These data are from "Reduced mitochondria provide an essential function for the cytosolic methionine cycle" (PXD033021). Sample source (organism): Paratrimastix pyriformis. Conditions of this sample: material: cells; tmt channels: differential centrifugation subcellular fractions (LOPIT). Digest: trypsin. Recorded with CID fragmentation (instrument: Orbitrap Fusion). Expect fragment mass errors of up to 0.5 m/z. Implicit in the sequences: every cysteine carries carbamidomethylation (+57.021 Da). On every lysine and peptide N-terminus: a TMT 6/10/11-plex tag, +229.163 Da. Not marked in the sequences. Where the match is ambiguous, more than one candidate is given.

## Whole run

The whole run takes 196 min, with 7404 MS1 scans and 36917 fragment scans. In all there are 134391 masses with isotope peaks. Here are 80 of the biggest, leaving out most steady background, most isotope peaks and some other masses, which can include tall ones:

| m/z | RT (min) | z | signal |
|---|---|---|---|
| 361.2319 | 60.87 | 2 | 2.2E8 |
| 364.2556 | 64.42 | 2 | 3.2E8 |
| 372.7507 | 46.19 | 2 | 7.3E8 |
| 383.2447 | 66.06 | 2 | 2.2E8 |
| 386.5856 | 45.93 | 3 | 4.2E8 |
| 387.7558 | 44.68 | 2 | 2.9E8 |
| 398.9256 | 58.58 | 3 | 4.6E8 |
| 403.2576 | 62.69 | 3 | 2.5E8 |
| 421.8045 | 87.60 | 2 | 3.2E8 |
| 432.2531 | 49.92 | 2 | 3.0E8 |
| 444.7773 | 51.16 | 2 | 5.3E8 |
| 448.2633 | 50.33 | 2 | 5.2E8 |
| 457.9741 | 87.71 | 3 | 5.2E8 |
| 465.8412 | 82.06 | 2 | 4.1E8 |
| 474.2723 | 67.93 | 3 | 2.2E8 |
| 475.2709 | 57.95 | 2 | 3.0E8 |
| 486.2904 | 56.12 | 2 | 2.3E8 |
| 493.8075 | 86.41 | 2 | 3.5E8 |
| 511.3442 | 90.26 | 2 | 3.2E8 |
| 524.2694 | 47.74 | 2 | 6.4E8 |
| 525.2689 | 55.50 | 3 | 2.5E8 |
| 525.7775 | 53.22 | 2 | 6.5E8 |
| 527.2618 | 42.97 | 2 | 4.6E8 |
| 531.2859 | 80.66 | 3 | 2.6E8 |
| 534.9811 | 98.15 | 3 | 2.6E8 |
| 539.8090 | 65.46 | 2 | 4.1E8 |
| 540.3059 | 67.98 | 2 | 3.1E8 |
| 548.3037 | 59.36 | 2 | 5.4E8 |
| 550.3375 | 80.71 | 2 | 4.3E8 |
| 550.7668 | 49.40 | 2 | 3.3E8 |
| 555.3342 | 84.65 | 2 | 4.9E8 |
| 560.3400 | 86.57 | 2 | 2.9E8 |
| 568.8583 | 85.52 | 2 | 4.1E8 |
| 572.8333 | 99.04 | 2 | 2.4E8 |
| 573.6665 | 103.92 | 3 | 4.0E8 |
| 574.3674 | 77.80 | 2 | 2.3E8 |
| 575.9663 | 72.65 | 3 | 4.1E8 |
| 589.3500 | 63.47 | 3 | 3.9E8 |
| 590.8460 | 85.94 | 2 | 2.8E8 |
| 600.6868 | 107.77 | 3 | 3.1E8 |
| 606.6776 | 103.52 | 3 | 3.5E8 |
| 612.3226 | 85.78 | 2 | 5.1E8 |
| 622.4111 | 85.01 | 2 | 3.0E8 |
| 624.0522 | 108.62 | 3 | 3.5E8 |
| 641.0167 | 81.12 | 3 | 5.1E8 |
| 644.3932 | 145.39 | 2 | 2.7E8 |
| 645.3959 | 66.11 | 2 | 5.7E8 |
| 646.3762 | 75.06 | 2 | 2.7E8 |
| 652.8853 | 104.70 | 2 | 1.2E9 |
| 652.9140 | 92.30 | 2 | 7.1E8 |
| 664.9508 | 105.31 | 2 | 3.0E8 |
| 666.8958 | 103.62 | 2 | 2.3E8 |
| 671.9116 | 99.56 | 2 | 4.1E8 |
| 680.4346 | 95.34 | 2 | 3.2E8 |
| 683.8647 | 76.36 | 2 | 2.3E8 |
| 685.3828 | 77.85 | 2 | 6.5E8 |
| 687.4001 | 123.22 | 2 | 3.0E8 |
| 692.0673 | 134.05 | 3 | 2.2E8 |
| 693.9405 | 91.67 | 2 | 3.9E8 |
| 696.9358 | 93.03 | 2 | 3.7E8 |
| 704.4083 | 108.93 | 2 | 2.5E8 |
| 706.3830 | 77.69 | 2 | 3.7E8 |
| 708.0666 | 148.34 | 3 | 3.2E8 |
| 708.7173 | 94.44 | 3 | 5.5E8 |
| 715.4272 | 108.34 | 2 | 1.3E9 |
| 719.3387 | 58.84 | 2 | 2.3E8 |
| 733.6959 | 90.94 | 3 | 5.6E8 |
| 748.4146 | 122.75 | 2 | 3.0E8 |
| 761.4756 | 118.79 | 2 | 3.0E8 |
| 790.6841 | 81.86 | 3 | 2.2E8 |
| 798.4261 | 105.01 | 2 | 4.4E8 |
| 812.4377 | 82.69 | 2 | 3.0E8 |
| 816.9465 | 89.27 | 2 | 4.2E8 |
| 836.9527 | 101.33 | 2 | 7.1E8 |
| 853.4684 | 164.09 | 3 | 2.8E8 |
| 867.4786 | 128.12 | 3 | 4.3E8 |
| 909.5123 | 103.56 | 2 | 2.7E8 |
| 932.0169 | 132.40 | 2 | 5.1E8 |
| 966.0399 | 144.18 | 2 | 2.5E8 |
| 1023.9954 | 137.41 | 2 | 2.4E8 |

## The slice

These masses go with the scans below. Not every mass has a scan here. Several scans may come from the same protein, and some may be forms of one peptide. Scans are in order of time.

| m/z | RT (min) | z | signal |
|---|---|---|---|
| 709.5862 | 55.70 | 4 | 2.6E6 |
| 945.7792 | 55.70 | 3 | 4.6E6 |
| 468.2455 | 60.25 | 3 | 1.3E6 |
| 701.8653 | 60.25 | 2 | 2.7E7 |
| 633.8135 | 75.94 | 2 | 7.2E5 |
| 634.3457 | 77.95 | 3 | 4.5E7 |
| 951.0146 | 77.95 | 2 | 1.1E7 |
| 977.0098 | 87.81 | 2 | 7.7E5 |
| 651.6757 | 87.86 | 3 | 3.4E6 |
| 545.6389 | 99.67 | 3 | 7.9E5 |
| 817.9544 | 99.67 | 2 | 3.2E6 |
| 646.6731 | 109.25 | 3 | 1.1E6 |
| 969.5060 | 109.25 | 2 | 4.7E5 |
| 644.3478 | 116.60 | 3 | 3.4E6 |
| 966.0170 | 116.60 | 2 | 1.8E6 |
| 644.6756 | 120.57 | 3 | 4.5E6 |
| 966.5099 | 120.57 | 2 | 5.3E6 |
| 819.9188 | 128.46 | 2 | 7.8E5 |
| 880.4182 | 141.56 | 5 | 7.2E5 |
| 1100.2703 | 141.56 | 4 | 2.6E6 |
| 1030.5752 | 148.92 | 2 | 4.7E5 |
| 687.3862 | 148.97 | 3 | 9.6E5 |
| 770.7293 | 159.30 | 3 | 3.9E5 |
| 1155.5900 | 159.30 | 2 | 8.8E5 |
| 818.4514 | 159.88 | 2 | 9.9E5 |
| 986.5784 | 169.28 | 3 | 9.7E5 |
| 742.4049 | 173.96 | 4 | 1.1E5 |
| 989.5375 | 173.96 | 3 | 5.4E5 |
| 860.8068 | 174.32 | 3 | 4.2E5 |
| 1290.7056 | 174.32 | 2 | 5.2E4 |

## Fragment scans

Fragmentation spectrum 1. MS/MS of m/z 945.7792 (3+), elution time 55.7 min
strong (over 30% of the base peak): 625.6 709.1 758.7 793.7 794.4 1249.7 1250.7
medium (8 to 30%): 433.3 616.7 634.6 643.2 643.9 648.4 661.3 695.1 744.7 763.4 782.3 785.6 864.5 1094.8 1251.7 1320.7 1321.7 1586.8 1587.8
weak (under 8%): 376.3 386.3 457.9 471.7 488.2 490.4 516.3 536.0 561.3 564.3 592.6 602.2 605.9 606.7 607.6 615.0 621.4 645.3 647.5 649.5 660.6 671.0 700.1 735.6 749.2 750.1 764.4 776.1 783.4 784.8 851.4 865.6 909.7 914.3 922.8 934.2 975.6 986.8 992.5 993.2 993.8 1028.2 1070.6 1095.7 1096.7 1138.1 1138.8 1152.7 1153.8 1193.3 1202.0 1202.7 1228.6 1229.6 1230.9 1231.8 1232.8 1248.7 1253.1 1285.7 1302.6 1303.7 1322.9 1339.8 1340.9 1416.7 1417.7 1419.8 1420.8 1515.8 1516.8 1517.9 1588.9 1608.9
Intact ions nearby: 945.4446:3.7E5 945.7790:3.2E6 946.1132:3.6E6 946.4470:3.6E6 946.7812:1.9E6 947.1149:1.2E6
Best hit: TGQEHCQGTGMVAPCQTDSQGK
Estimated probability: 99%
Peak assignments:
ion	m/z
y1	376.3
y2	433.3
b6²⁺	471.7
b3	516.3
y3	561.3
b8²⁺	564.3
y9²⁺	625.6
b10-H2O²⁺	634.6
b10²⁺	643.2
b4	645.3
y4	648.4
y4+i	649.5
y10²⁺	661.3
b11²⁺	709.1
b12²⁺	758.7
y5	763.4
y12²⁺	776.1
b5	782.3
b5+i	783.4
b13²⁺	793.7
y6	864.5
y6+i	865.6
y7	992.5
b7	1070.6
b18²⁺	1094.8
y8	1152.7
y8+i	1153.8
b20²⁺	1202.0
b9	1228.6
y9	1249.7
y9+i	1250.7
y21²⁺	1253.1
y10-NH3	1303.7
y10	1320.7
y10+i	1321.7
b11	1416.7
b11+i	1417.7
y11	1419.8
y11+i	1420.8
b12	1515.8
b12+i	1516.8
b13	1586.8
b13+i	1587.8

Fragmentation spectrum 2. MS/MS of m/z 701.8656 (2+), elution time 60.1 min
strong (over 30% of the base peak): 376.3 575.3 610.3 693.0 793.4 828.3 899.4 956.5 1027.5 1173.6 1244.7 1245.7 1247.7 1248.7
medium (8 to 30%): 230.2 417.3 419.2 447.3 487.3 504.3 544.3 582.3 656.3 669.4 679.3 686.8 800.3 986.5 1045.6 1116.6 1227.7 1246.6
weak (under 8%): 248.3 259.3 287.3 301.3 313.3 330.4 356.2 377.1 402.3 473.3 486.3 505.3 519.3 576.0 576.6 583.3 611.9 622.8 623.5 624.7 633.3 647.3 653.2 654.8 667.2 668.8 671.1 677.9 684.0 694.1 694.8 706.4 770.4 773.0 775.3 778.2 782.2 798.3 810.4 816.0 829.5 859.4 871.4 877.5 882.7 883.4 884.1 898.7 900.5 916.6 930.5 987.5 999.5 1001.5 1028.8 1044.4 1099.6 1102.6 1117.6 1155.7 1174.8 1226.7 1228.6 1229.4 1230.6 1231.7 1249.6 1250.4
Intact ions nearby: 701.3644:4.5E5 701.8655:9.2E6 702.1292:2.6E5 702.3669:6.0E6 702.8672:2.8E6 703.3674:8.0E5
Best hit: GCYSMAQK
Estimated probability: 99%
Peak assignments:
ion	m/z
a1	259.3
b1	287.3
y1	376.3
a2	419.2
b2	447.3
y2-H2O	486.3
y2-NH3	487.3
y2	504.3
y2+i	505.3
y3	575.3
a3	582.3
b3	610.3
a4	669.4
b4-H2O	679.3
p-H2O²⁺	693.0
y4	706.4
y5	793.4
b5-H2O	810.4
b5	828.3
b5+i	829.5
a6	871.4
b6	899.4
b6+i	900.5
y6	956.5
a7	999.5
b7	1027.5
y7-NH3	1099.6
y7	1116.6
y7+i	1117.6

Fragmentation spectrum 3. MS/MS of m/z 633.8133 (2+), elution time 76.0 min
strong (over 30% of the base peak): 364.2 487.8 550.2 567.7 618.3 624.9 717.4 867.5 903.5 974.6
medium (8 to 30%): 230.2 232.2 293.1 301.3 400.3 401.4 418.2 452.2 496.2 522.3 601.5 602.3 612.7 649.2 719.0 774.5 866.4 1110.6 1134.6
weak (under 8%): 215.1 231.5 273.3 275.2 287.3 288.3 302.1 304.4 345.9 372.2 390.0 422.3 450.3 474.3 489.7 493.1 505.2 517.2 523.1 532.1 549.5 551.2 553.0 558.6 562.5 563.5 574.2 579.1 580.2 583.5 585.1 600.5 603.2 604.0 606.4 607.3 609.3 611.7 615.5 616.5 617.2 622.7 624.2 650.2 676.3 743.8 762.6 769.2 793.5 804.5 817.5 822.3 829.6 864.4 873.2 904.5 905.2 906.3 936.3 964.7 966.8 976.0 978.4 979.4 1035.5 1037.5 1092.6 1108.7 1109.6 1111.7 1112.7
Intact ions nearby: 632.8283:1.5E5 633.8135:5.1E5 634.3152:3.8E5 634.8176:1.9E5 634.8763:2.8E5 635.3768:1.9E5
Best hit: TSSLVGEACN
Estimated probability: 99%
Peak assignments:
ion	m/z
y2	293.1
y3	364.2
b2-H2O	400.3
b2	418.2
y4	493.1
b3	505.2
y5-H2O	532.1
y5	550.2
y5+i	551.2
b4	618.3
p-H2O²⁺	624.9
y6	649.2
y6+i	650.2
b5	717.4
b6	774.5
b7	903.5
b7+i	904.5
b8	974.6
b9	1134.6

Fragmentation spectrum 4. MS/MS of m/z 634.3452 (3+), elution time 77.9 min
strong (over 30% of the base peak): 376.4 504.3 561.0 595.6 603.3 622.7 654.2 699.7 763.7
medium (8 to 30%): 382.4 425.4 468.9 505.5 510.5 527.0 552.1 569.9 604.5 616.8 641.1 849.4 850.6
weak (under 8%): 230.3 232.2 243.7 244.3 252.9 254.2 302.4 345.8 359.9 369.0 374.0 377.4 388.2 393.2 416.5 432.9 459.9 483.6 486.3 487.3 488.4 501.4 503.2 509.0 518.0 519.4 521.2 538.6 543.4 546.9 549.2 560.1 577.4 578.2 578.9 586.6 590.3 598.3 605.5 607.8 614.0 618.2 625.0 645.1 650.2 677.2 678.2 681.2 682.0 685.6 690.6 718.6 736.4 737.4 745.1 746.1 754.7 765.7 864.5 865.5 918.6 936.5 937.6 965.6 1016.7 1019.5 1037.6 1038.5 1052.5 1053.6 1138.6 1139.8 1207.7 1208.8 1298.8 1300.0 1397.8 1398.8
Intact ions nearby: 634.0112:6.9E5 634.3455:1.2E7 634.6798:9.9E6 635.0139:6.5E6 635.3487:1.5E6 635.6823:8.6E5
Best hit: YQNTLSTTCVQK
Estimated probability: 99%
Peak assignments:
ion	m/z
y3²⁺	302.4
y1	376.4
y1+i	377.4
y4²⁺	382.4
b5²⁺	425.4
y5²⁺	432.9
b6-H2O²⁺	459.9
b6²⁺	468.9
y2-H2O	486.3
y2-NH3	487.3
y2-NH3+i	488.4
y2	504.3
y2+i	505.5
b7-H2O²⁺	510.5
y7²⁺	527.0
b8-H2O²⁺	561.0
b8²⁺	569.9
y3	603.3
y3+i	604.5
b9-H2O²⁺	641.1
b10²⁺	699.7
b4	736.4
b4+i	737.4
b11²⁺ or y4	763.7
b5	849.4
b5+i	850.6
y5	864.5
y5+i	865.5
b6	936.5
b6+i	937.6
b7	1037.6
y7	1052.5
y7+i	1053.6
b8	1138.6
b9	1298.8

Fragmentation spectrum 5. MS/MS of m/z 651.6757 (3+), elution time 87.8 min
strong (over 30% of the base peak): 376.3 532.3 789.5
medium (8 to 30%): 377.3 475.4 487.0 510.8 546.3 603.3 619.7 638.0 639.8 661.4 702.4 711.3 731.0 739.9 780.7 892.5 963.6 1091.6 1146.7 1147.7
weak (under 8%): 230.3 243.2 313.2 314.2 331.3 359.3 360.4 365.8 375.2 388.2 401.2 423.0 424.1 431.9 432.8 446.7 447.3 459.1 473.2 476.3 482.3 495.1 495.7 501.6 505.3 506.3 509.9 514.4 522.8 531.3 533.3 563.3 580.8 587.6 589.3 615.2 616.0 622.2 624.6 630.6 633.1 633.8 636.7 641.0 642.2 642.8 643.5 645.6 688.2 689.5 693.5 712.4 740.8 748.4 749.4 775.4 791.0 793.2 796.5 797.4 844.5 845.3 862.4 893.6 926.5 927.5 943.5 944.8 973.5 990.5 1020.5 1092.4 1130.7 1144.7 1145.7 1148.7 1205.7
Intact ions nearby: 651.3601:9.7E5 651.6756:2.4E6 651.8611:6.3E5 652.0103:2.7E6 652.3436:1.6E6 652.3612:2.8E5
Best hit: WTM(ox)EVAGANSEGVK
Estimated probability: 98%
Peak assignments:
ion	m/z
y4²⁺	331.3
y1-NH3	359.3
y1-NH3+i	360.4
y1	376.3
y1+i	377.3
y2	475.4
y2+i	476.3
y8-H2O²⁺	487.0
y8²⁺	495.7
b7²⁺	510.8
y9²⁺	531.3
y3	532.3
y3+i	533.3
b8²⁺	546.3
b9²⁺	603.3
b10-H2O²⁺	638.0
y4-H2O	643.5
y4	661.4
b11-H2O²⁺	702.4
b11²⁺	711.3
b12-H2O²⁺	731.0
b12²⁺	739.9
b4-H2O	775.4
b13²⁺	789.5
y6	862.4
b5	892.5
b5+i	893.6
b6	963.6
b7	1020.5
b8	1091.6
b8+i	1092.4
b9	1205.7

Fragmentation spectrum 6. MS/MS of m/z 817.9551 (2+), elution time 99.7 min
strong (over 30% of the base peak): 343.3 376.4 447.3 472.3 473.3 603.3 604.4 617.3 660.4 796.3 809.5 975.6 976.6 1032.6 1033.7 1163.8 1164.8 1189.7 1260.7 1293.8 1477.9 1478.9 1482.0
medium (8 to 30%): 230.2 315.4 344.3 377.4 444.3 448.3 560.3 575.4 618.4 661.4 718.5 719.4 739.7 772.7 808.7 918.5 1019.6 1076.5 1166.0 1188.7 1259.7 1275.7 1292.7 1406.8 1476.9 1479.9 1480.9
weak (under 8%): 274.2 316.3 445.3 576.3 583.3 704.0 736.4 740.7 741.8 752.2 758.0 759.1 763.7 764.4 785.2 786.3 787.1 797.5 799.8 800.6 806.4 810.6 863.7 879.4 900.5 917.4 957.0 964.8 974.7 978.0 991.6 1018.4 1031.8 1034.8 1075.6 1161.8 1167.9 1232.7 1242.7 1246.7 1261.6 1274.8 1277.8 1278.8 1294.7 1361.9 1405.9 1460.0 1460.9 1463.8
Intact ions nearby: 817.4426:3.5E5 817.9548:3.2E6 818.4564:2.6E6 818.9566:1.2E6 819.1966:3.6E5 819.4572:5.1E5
Best hit: LEMGPCTGLAK
Estimated probability: 99%
Peak assignments:
ion	m/z
a1	315.4
b1	343.3
y1	376.4
y1+i	377.4
a2	444.3
y2	447.3
b2	472.3
b2+i	473.3
y3	560.3
a3	575.4
b3	603.3
y4	617.3
y4+i	618.4
b4	660.4
b4+i	661.4
y5	718.5
b6	917.4
y7	975.6
b7	1018.4
y8	1032.6
b8	1075.6
y9	1163.8
b9	1188.7
b10	1259.7
y10-NH3	1275.7
y10	1292.7

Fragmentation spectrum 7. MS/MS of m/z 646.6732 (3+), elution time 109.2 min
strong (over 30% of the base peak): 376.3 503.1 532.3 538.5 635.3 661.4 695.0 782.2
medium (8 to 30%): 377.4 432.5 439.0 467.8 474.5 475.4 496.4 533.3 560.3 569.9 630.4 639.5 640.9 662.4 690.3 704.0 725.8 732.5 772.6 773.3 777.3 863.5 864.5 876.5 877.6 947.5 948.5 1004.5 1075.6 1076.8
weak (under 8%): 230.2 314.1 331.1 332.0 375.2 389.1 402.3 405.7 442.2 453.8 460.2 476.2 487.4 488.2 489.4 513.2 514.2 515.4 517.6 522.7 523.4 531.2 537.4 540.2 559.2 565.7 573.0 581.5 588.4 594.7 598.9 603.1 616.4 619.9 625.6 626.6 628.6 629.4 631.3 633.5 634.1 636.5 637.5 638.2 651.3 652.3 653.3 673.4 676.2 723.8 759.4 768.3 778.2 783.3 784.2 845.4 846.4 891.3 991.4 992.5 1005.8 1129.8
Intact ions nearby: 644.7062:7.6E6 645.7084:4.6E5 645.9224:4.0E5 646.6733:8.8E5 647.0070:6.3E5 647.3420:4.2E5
Relative to scan 5, this peptide measures about 15.01 Da lighter. The peaks in common include scan 5's y1, y2 and y4. Shifted by that mass, divided by the ion's charge: that scan's b7²⁺ to 503.1, b8²⁺ to 538.5, b11²⁺ to 704.0, b12²⁺ to 732.5, b13²⁺ to 782.2.
Best hit: WTMEVAGAN(deam)SEGVK
Estimated probability: 90%
Peak assignments:
ion	m/z
y1	376.3
y1+i	377.4
y6²⁺	432.5
b5²⁺	439.0
y7²⁺	467.8
b6²⁺	474.5
y2	475.4
y2+i	476.2
a2	489.4
y8²⁺	496.4
b7²⁺	503.1
b8²⁺	538.5
b3-H2O or b10-H2O²⁺	630.4
b10²⁺	639.5
p-H2O³⁺	640.9
y4	661.4
y4+i	662.4
b11-H2O²⁺	695.0
b11²⁺	704.0
b12²⁺	732.5
b4-H2O	759.4
b4	777.3
b4+i	778.2
b13²⁺	782.2
y6	863.5
y6+i	864.5
b5	876.5
b5+i	877.6
b6	947.5
b6+i	948.5
b7	1004.5
b8	1075.6

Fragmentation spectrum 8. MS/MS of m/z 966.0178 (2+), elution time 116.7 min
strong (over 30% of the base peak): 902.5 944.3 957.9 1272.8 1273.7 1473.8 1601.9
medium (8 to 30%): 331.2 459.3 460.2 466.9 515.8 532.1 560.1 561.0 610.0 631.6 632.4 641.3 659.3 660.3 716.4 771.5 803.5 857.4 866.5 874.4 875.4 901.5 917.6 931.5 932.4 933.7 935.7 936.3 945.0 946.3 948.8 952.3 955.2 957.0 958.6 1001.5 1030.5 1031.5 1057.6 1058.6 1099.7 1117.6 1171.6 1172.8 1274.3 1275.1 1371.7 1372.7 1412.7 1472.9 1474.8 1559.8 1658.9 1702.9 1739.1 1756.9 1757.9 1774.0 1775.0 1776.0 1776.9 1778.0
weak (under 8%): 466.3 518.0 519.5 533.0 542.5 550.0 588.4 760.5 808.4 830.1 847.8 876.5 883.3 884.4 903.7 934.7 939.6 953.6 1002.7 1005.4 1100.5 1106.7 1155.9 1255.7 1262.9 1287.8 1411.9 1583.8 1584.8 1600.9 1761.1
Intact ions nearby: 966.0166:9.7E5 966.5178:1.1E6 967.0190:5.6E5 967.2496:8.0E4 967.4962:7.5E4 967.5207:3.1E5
Best hit: TQTVTNGVSYMFVVR
Estimated probability: 99%
Peak assignments:
ion	m/z
b1	331.2
b2	459.3
b2+i	460.2
a4	631.6
b4-H2O	641.3
b4	659.3
b5	760.5
b6-NH3	857.4
b6	874.4
y7-H2O	883.3
y7-NH3	884.4
y7	901.5
b7	931.5
b7+i	932.4
p-H2O²⁺	957.0
p-NH3²⁺	957.9
a8	1002.7
b8	1030.5
b8+i	1031.5
y9	1057.6
b9-H2O	1099.7
b9	1117.6
y10	1171.6
y11-NH3	1255.7
y11	1272.8
y12	1371.7
b11	1411.9
y13	1472.9
y14-NH3	1583.8
y14-NH3+i	1584.8
y14	1600.9
b14-H2O	1739.1
b14	1756.9

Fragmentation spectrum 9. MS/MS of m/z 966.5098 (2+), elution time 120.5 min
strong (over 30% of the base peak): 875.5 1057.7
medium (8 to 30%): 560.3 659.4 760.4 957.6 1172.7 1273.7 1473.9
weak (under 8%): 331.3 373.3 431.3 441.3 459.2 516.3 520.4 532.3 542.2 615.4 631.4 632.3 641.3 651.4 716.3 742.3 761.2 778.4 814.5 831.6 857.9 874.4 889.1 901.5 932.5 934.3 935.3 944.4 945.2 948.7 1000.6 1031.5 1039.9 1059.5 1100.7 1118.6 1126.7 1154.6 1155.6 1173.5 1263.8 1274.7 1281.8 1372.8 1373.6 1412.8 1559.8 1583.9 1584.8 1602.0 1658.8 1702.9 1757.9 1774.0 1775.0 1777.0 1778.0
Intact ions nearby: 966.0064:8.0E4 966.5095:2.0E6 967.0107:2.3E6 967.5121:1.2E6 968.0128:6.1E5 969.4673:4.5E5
Relative to scan 8, this peptide measures about 0.98 Da heavier. Shared peaks include scan 8's b1, b2, b4, b5, y7 and y9.
Best hit: TQTVTN(deam)GVSYMFVVR
Estimated probability: 99%
Peak assignments:
ion	m/z
b1	331.3
y3	373.3
a2	431.3
b2-H2O	441.3
b2	459.2
y4	520.4
a3	532.3
b3	560.3
y5	651.4
b4	659.4
b5	760.4
b5+i	761.2
y6	814.5
b6	875.5
y7	901.5
b7	932.5
p-H2O²⁺	957.6
b8	1031.5
y9	1057.7
b9-H2O	1100.7
y10-H2O	1154.6
y10	1172.7
y10+i	1173.5
y11	1273.7
y11+i	1274.7
b10	1281.8
y12	1372.8
y12+i	1373.6
b11	1412.8
y13	1473.9
b12	1559.8
y14-H2O	1583.9
y14-NH3	1584.8
y14	1602.0
b13	1658.8
b14	1757.9

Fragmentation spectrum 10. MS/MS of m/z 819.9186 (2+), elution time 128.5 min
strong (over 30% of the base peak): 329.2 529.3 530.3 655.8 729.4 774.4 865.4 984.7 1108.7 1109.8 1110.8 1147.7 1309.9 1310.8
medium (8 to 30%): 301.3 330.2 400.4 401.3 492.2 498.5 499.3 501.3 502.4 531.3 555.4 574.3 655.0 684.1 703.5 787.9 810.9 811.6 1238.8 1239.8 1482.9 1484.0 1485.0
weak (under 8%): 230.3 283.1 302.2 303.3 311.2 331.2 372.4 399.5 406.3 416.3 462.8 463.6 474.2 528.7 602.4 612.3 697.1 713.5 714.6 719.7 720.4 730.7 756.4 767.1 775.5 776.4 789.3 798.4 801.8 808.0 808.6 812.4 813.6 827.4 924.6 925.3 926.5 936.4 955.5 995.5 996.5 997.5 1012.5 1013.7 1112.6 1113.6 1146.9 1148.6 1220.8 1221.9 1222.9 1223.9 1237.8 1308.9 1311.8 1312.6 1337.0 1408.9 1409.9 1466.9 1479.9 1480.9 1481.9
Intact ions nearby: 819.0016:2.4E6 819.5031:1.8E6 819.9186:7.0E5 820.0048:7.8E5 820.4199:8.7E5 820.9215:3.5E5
Best hit: TISATAPIYYM(ox)Y
Estimated probability: 99%
Peak assignments:
ion	m/z
y2-H2O	311.2
y2	329.2
a2	416.3
y3-H2O	474.2
y3	492.2
a4	574.3
b4	602.4
b5	703.5
b6-H2O	756.4
b6	774.4
b6+i	775.5
p-H2O²⁺	810.9
y6	865.4
y7	936.4
b8	984.7
y9	1108.7
b9	1147.7
b9+i	1148.6
b10	1310.8
b10+i	1311.8

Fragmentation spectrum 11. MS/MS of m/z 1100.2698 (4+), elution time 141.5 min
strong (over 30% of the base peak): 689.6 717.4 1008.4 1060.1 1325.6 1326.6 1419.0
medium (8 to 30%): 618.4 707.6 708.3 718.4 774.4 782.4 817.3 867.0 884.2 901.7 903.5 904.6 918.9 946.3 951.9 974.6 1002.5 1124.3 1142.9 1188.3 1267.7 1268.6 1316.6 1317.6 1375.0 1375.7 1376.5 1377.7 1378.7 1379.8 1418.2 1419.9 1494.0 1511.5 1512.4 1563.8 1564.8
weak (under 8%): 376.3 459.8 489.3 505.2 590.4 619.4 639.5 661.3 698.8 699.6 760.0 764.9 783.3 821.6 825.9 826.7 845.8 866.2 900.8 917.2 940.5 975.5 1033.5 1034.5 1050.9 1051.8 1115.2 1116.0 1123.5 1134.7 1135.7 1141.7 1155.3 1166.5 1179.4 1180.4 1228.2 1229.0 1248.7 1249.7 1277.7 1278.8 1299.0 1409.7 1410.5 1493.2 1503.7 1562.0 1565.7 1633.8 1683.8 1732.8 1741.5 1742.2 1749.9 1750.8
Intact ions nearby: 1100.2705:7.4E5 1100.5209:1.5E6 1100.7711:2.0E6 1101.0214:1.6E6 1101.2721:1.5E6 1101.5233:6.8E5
Against scan 3, this peptide measures about 3131.44 Da heavier. Recurring here: scan 3's b3, b4, b5, b6, b7, b8 and b9.
Best hit: TSSLVGEACNEWSVDCQQDTTCLLHPFDPCTALK
Estimated probability: 99%
Peak assignments:
ion	m/z
y1	376.3
y6²⁺	459.8
y2	489.3
b3	505.2
b4	618.4
b4+i	619.4
y9²⁺	639.5
b11²⁺	689.6
b5	717.4
b5+i	718.4
b6	774.4
b12²⁺	782.4
y5	821.6
y20³⁺	884.2
b7	903.5
b7+i	904.6
b8	974.6
b8+i	975.5
y7	1033.5
y7+i	1034.5
b9	1134.7
b9+i	1135.7
b10	1248.7
y19²⁺	1267.7
y9	1277.7
y9+i	1278.8
y20²⁺	1325.6
y21²⁺	1375.0
b11	1377.7
b11+i	1378.7
y22²⁺	1418.2
y23²⁺	1511.5
b12	1563.8
b12+i	1564.8
b13-NH3	1633.8
b14	1749.9
b14+i	1750.8

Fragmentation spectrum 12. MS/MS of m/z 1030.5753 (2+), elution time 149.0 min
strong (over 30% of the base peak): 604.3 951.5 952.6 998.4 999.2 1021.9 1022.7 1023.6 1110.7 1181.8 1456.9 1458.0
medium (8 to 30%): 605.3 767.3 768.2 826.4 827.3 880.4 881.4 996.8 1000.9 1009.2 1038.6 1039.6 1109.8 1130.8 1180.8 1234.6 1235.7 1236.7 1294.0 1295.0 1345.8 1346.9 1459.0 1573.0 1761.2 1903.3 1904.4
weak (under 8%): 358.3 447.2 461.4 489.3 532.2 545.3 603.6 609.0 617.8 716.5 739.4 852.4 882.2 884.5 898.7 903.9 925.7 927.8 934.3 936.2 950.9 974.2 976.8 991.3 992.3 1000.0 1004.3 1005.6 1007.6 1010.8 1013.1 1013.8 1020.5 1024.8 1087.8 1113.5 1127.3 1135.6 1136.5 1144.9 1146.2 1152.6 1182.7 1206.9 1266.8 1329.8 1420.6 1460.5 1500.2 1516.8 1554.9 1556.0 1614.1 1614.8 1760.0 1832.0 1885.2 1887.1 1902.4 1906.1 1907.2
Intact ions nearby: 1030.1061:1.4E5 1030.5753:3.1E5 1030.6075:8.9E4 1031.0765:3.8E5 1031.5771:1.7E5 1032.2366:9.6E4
Best hit: AGMDYLASPVPALSLGLR
Estimated probability: 99%
Peak assignments:
ion	m/z
b2	358.3
a3	461.4
b3	489.3
y5	545.3
b4	604.3
b4+i	605.3
a5	739.4
b5	767.3
b5+i	768.2
y8	826.4
b6	880.4
y9	925.7
b7	951.5
y10-NH3	1005.6
b8-H2O	1020.5
p-H2O²⁺	1021.9
y10	1022.7
b8	1038.6
y11	1109.8
b9	1135.6
y12	1180.8
b10	1234.6
y13	1294.0
y14	1456.9
y15-NH3	1554.9
y15-NH3+i	1556.0
y17	1760.0

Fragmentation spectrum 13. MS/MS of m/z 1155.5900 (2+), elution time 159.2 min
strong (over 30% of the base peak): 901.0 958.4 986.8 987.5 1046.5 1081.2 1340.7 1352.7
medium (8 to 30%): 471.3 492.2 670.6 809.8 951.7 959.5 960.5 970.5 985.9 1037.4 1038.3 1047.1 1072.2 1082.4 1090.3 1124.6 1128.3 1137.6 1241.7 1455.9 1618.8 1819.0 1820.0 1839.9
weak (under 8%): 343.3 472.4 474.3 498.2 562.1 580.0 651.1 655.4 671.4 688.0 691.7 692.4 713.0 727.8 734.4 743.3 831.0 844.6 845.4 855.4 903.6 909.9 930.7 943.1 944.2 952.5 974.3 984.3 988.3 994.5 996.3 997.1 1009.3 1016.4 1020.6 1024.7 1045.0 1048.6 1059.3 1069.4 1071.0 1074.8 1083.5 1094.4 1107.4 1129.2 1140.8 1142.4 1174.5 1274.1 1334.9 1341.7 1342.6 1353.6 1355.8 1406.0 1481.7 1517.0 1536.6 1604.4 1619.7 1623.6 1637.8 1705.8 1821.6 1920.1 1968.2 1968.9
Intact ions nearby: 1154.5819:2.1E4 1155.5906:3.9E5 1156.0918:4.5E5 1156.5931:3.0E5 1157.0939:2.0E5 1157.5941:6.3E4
Best hit: IQPSSSEPWVDYSITATSL
Estimated probability: 99%
Peak assignments:
ion	m/z
b1	343.3
b2	471.3
b2+i	472.4
y5-H2O	474.3
y5	492.2
b4	655.4
y7	692.4
y8	855.4
a7	930.7
y9-H2O	952.5
b7	958.4
b7+i	959.5
y9	970.5
b8-H2O	1037.4
b9	1241.7
b10	1340.7
b10+i	1341.7
y12	1352.7
y12+i	1353.6
b11	1455.9
y13	1481.7
b12	1618.8
b12+i	1619.7
y15-H2O	1637.8
b13	1705.8
b14	1819.0
b14+i	1820.0
y17	1839.9
b15	1920.1

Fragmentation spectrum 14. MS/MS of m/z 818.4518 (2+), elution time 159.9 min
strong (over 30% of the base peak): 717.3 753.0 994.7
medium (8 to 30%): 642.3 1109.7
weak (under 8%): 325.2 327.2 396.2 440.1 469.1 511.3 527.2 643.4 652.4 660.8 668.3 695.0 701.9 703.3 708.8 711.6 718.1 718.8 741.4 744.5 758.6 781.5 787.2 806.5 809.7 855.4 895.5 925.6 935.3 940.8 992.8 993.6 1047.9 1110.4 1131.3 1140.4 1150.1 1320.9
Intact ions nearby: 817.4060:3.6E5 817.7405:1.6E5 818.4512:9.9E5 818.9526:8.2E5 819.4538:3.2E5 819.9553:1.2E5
Best hit: FYQINVDPNIAL
Estimated probability: 99%
Peak assignments:
ion	m/z
y5	527.2
y6	642.3
y6+i	643.4
b4	781.5
p-H2O²⁺	809.7
y8	855.4
b5	895.5
b6	994.7
b7	1109.7

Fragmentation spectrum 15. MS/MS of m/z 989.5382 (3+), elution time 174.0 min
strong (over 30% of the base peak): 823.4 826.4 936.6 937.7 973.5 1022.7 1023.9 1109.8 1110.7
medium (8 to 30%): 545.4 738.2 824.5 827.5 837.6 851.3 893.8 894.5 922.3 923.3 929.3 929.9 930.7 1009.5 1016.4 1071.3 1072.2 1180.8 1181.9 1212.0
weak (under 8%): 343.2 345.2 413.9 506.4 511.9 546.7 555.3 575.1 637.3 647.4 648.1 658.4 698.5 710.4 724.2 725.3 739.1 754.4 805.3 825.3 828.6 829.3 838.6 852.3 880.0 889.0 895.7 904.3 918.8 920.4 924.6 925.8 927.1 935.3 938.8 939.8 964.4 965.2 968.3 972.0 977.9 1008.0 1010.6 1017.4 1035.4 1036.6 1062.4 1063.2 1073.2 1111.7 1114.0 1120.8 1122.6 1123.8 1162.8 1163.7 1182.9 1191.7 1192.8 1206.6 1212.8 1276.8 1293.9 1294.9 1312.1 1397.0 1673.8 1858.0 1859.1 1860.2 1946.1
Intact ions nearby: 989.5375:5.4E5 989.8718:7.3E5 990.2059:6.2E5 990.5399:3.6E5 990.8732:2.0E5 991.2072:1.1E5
Compared with scan 12, the neutral mass is about 906.46 Da heavier. Shared peaks include scan 12's y5, y8, y10, y11, y12 and y13. Shifted by that mass: that scan's b5 to 1673.8 (b13 here), b7 to 1858.0 (b15 here).
Best hit: IYMSVLPSAGM(ox)DYLASPVPALSLGLR
Estimated probability: 99%
Peak assignments:
ion	m/z
b1	343.2
y3	345.2
b2	506.4
y5	545.4
b3	637.3
y13²⁺	647.4
y6	658.4
b5	823.4
b5+i	824.5
y8	826.4
y8+i	827.5
b13²⁺	837.6
y16-H2O²⁺ or y16-NH3²⁺	851.3
b14²⁺	893.8
b15²⁺	929.9
b6	936.6
b6+i	937.7
b16²⁺	973.5
y20²⁺	1016.4
y10	1022.7
b18²⁺	1071.3
y11	1109.8
y11+i	1110.7
b8	1120.8
y12-H2O	1162.8
y12	1180.8
y12+i	1181.9
b9	1191.7
b21²⁺	1212.0
y13	1293.9
y13+i	1294.9
b25²⁺	1397.0
b13	1673.8
b15	1858.0
b15+i	1859.1

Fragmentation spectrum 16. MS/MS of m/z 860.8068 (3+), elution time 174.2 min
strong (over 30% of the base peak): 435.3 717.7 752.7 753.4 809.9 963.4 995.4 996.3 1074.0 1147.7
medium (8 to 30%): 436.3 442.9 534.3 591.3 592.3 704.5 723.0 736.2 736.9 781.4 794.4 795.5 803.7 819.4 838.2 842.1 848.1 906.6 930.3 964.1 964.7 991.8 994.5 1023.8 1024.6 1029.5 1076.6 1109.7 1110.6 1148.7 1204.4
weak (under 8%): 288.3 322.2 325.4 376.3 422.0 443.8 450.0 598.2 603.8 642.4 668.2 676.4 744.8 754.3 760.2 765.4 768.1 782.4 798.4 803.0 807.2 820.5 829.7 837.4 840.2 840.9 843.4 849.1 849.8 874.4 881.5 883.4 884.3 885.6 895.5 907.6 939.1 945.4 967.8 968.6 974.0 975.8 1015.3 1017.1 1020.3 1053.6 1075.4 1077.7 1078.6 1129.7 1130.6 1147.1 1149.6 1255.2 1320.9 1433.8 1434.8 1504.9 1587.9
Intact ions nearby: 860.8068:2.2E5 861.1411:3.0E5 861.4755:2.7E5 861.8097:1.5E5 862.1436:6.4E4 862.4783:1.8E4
Relative to scan 14, the neutral mass is about 944.51 Da heavier. The peaks in common include scan 14's b4, b5, b6 and b7.
Best hit: FYQINVDPNIALGSDLGVFLR
Estimated probability: 99%
Peak assignments:
ion	m/z
y3	435.3
y3+i	436.3
y4	534.3
y5	591.3
y5+i	592.3
y6	704.5
b10²⁺	717.7
y14²⁺	736.2
b11²⁺	752.7
b4	781.4
b4+i	782.4
y15²⁺	794.4
b12²⁺	809.9
y7	819.4
y7+i	820.5
b13²⁺	838.2
y16²⁺	843.4
b14²⁺	881.5
b5	895.5
y8	906.6
y8+i	907.6
b15²⁺	939.1
y9	963.4
b6	994.5
b16²⁺	995.4
b17²⁺	1023.8
b18²⁺	1074.0
y10	1076.6
y10+i	1077.7
b7	1109.7
b7+i	1110.6
b19²⁺	1147.1
b10	1433.8
b11	1504.9

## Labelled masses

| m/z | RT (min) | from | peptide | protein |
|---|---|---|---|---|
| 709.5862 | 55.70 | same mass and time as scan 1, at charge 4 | TGQEHCQGTGMVAPCQTDSQGK | Tenascin (A0ABQ8UT77) |
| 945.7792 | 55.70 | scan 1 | TGQEHCQGTGMVAPCQTDSQGK | Tenascin (A0ABQ8UT77) |
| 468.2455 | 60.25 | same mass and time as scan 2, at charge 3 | GCYSMAQK | Tenascin (A0ABQ8UT77) |
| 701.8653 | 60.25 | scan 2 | GCYSMAQK | Tenascin (A0ABQ8UT77) |
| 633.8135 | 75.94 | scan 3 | TSSLVGEACN | Tenascin (A0ABQ8UT77) |
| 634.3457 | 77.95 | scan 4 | YQNTLSTTCVQK | Tenascin (A0ABQ8UT77) |
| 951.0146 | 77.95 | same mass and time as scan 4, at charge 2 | YQNTLSTTCVQK | Tenascin (A0ABQ8UT77) |
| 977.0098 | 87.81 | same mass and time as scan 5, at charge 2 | WTM(ox)EVAGANSEGVK | Tenascin (A0ABQ8UT77) |
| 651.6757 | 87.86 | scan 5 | WTM(ox)EVAGANSEGVK | Tenascin (A0ABQ8UT77) |
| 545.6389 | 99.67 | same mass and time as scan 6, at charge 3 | LEMGPCTGLAK | Tenascin (A0ABQ8UT77) |
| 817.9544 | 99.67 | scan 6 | LEMGPCTGLAK | Tenascin (A0ABQ8UT77) |
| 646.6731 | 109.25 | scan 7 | WTMEVAGAN(deam)SEGVK | Tenascin (A0ABQ8UT77) |
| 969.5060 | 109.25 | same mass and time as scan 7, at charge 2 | WTMEVAGAN(deam)SEGVK | Tenascin (A0ABQ8UT77) |
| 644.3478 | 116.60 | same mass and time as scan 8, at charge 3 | TQTVTNGVSYMFVVR | Tenascin (A0ABQ8UT77) |
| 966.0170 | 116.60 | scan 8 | TQTVTNGVSYMFVVR | Tenascin (A0ABQ8UT77) |
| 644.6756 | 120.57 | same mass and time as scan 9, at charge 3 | TQTVTN(deam)GVSYMFVVR | Tenascin (A0ABQ8UT77) |
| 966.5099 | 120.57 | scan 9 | TQTVTN(deam)GVSYMFVVR | Tenascin (A0ABQ8UT77) |
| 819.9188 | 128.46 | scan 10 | TISATAPIYYM(ox)Y | Tenascin (A0ABQ8UT77) |
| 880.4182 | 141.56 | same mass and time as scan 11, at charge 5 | TSSLVGEACNEWSVDCQQDTTCLLHPFDPCTALK | Tenascin (A0ABQ8UT77) |
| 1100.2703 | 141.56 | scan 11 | TSSLVGEACNEWSVDCQQDTTCLLHPFDPCTALK | Tenascin (A0ABQ8UT77) |
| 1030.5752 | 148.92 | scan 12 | AGMDYLASPVPALSLGLR | Tenascin (A0ABQ8UT77) |
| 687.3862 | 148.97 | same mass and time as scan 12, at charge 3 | AGMDYLASPVPALSLGLR | Tenascin (A0ABQ8UT77) |
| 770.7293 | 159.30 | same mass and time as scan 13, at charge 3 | IQPSSSEPWVDYSITATSL | Tenascin (A0ABQ8UT77) |
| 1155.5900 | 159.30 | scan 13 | IQPSSSEPWVDYSITATSL | Tenascin (A0ABQ8UT77) |
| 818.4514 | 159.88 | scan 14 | FYQINVDPNIAL | Tenascin (A0ABQ8UT77) |
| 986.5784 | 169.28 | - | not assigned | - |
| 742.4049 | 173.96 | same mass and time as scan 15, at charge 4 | IYMSVLPSAGM(ox)DYLASPVPALSLGLR | Tenascin (A0ABQ8UT77) |
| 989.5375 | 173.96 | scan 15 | IYMSVLPSAGM(ox)DYLASPVPALSLGLR | Tenascin (A0ABQ8UT77) |
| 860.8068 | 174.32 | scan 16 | FYQINVDPNIALGSDLGVFLR | Tenascin (A0ABQ8UT77) |
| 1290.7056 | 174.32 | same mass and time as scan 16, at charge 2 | FYQINVDPNIALGSDLGVFLR | Tenascin (A0ABQ8UT77) |

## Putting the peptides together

- Scans 1, 2, 3, 4, 5, 6, 7, 8, 9, 10, 11, 12, 13, 14, 15 and 16: 14 peptides of Tenascin (PAPYR_951, A0ABQ8UT77). These scans cover residues 875-893, 1094-1105, 1224-1231, 1333-1346, 1354-1375, 1476-1490, 1614-1624, 1676-1696, 1708-1741, 1775-1786 and 1858-1883 of its 3574 residues.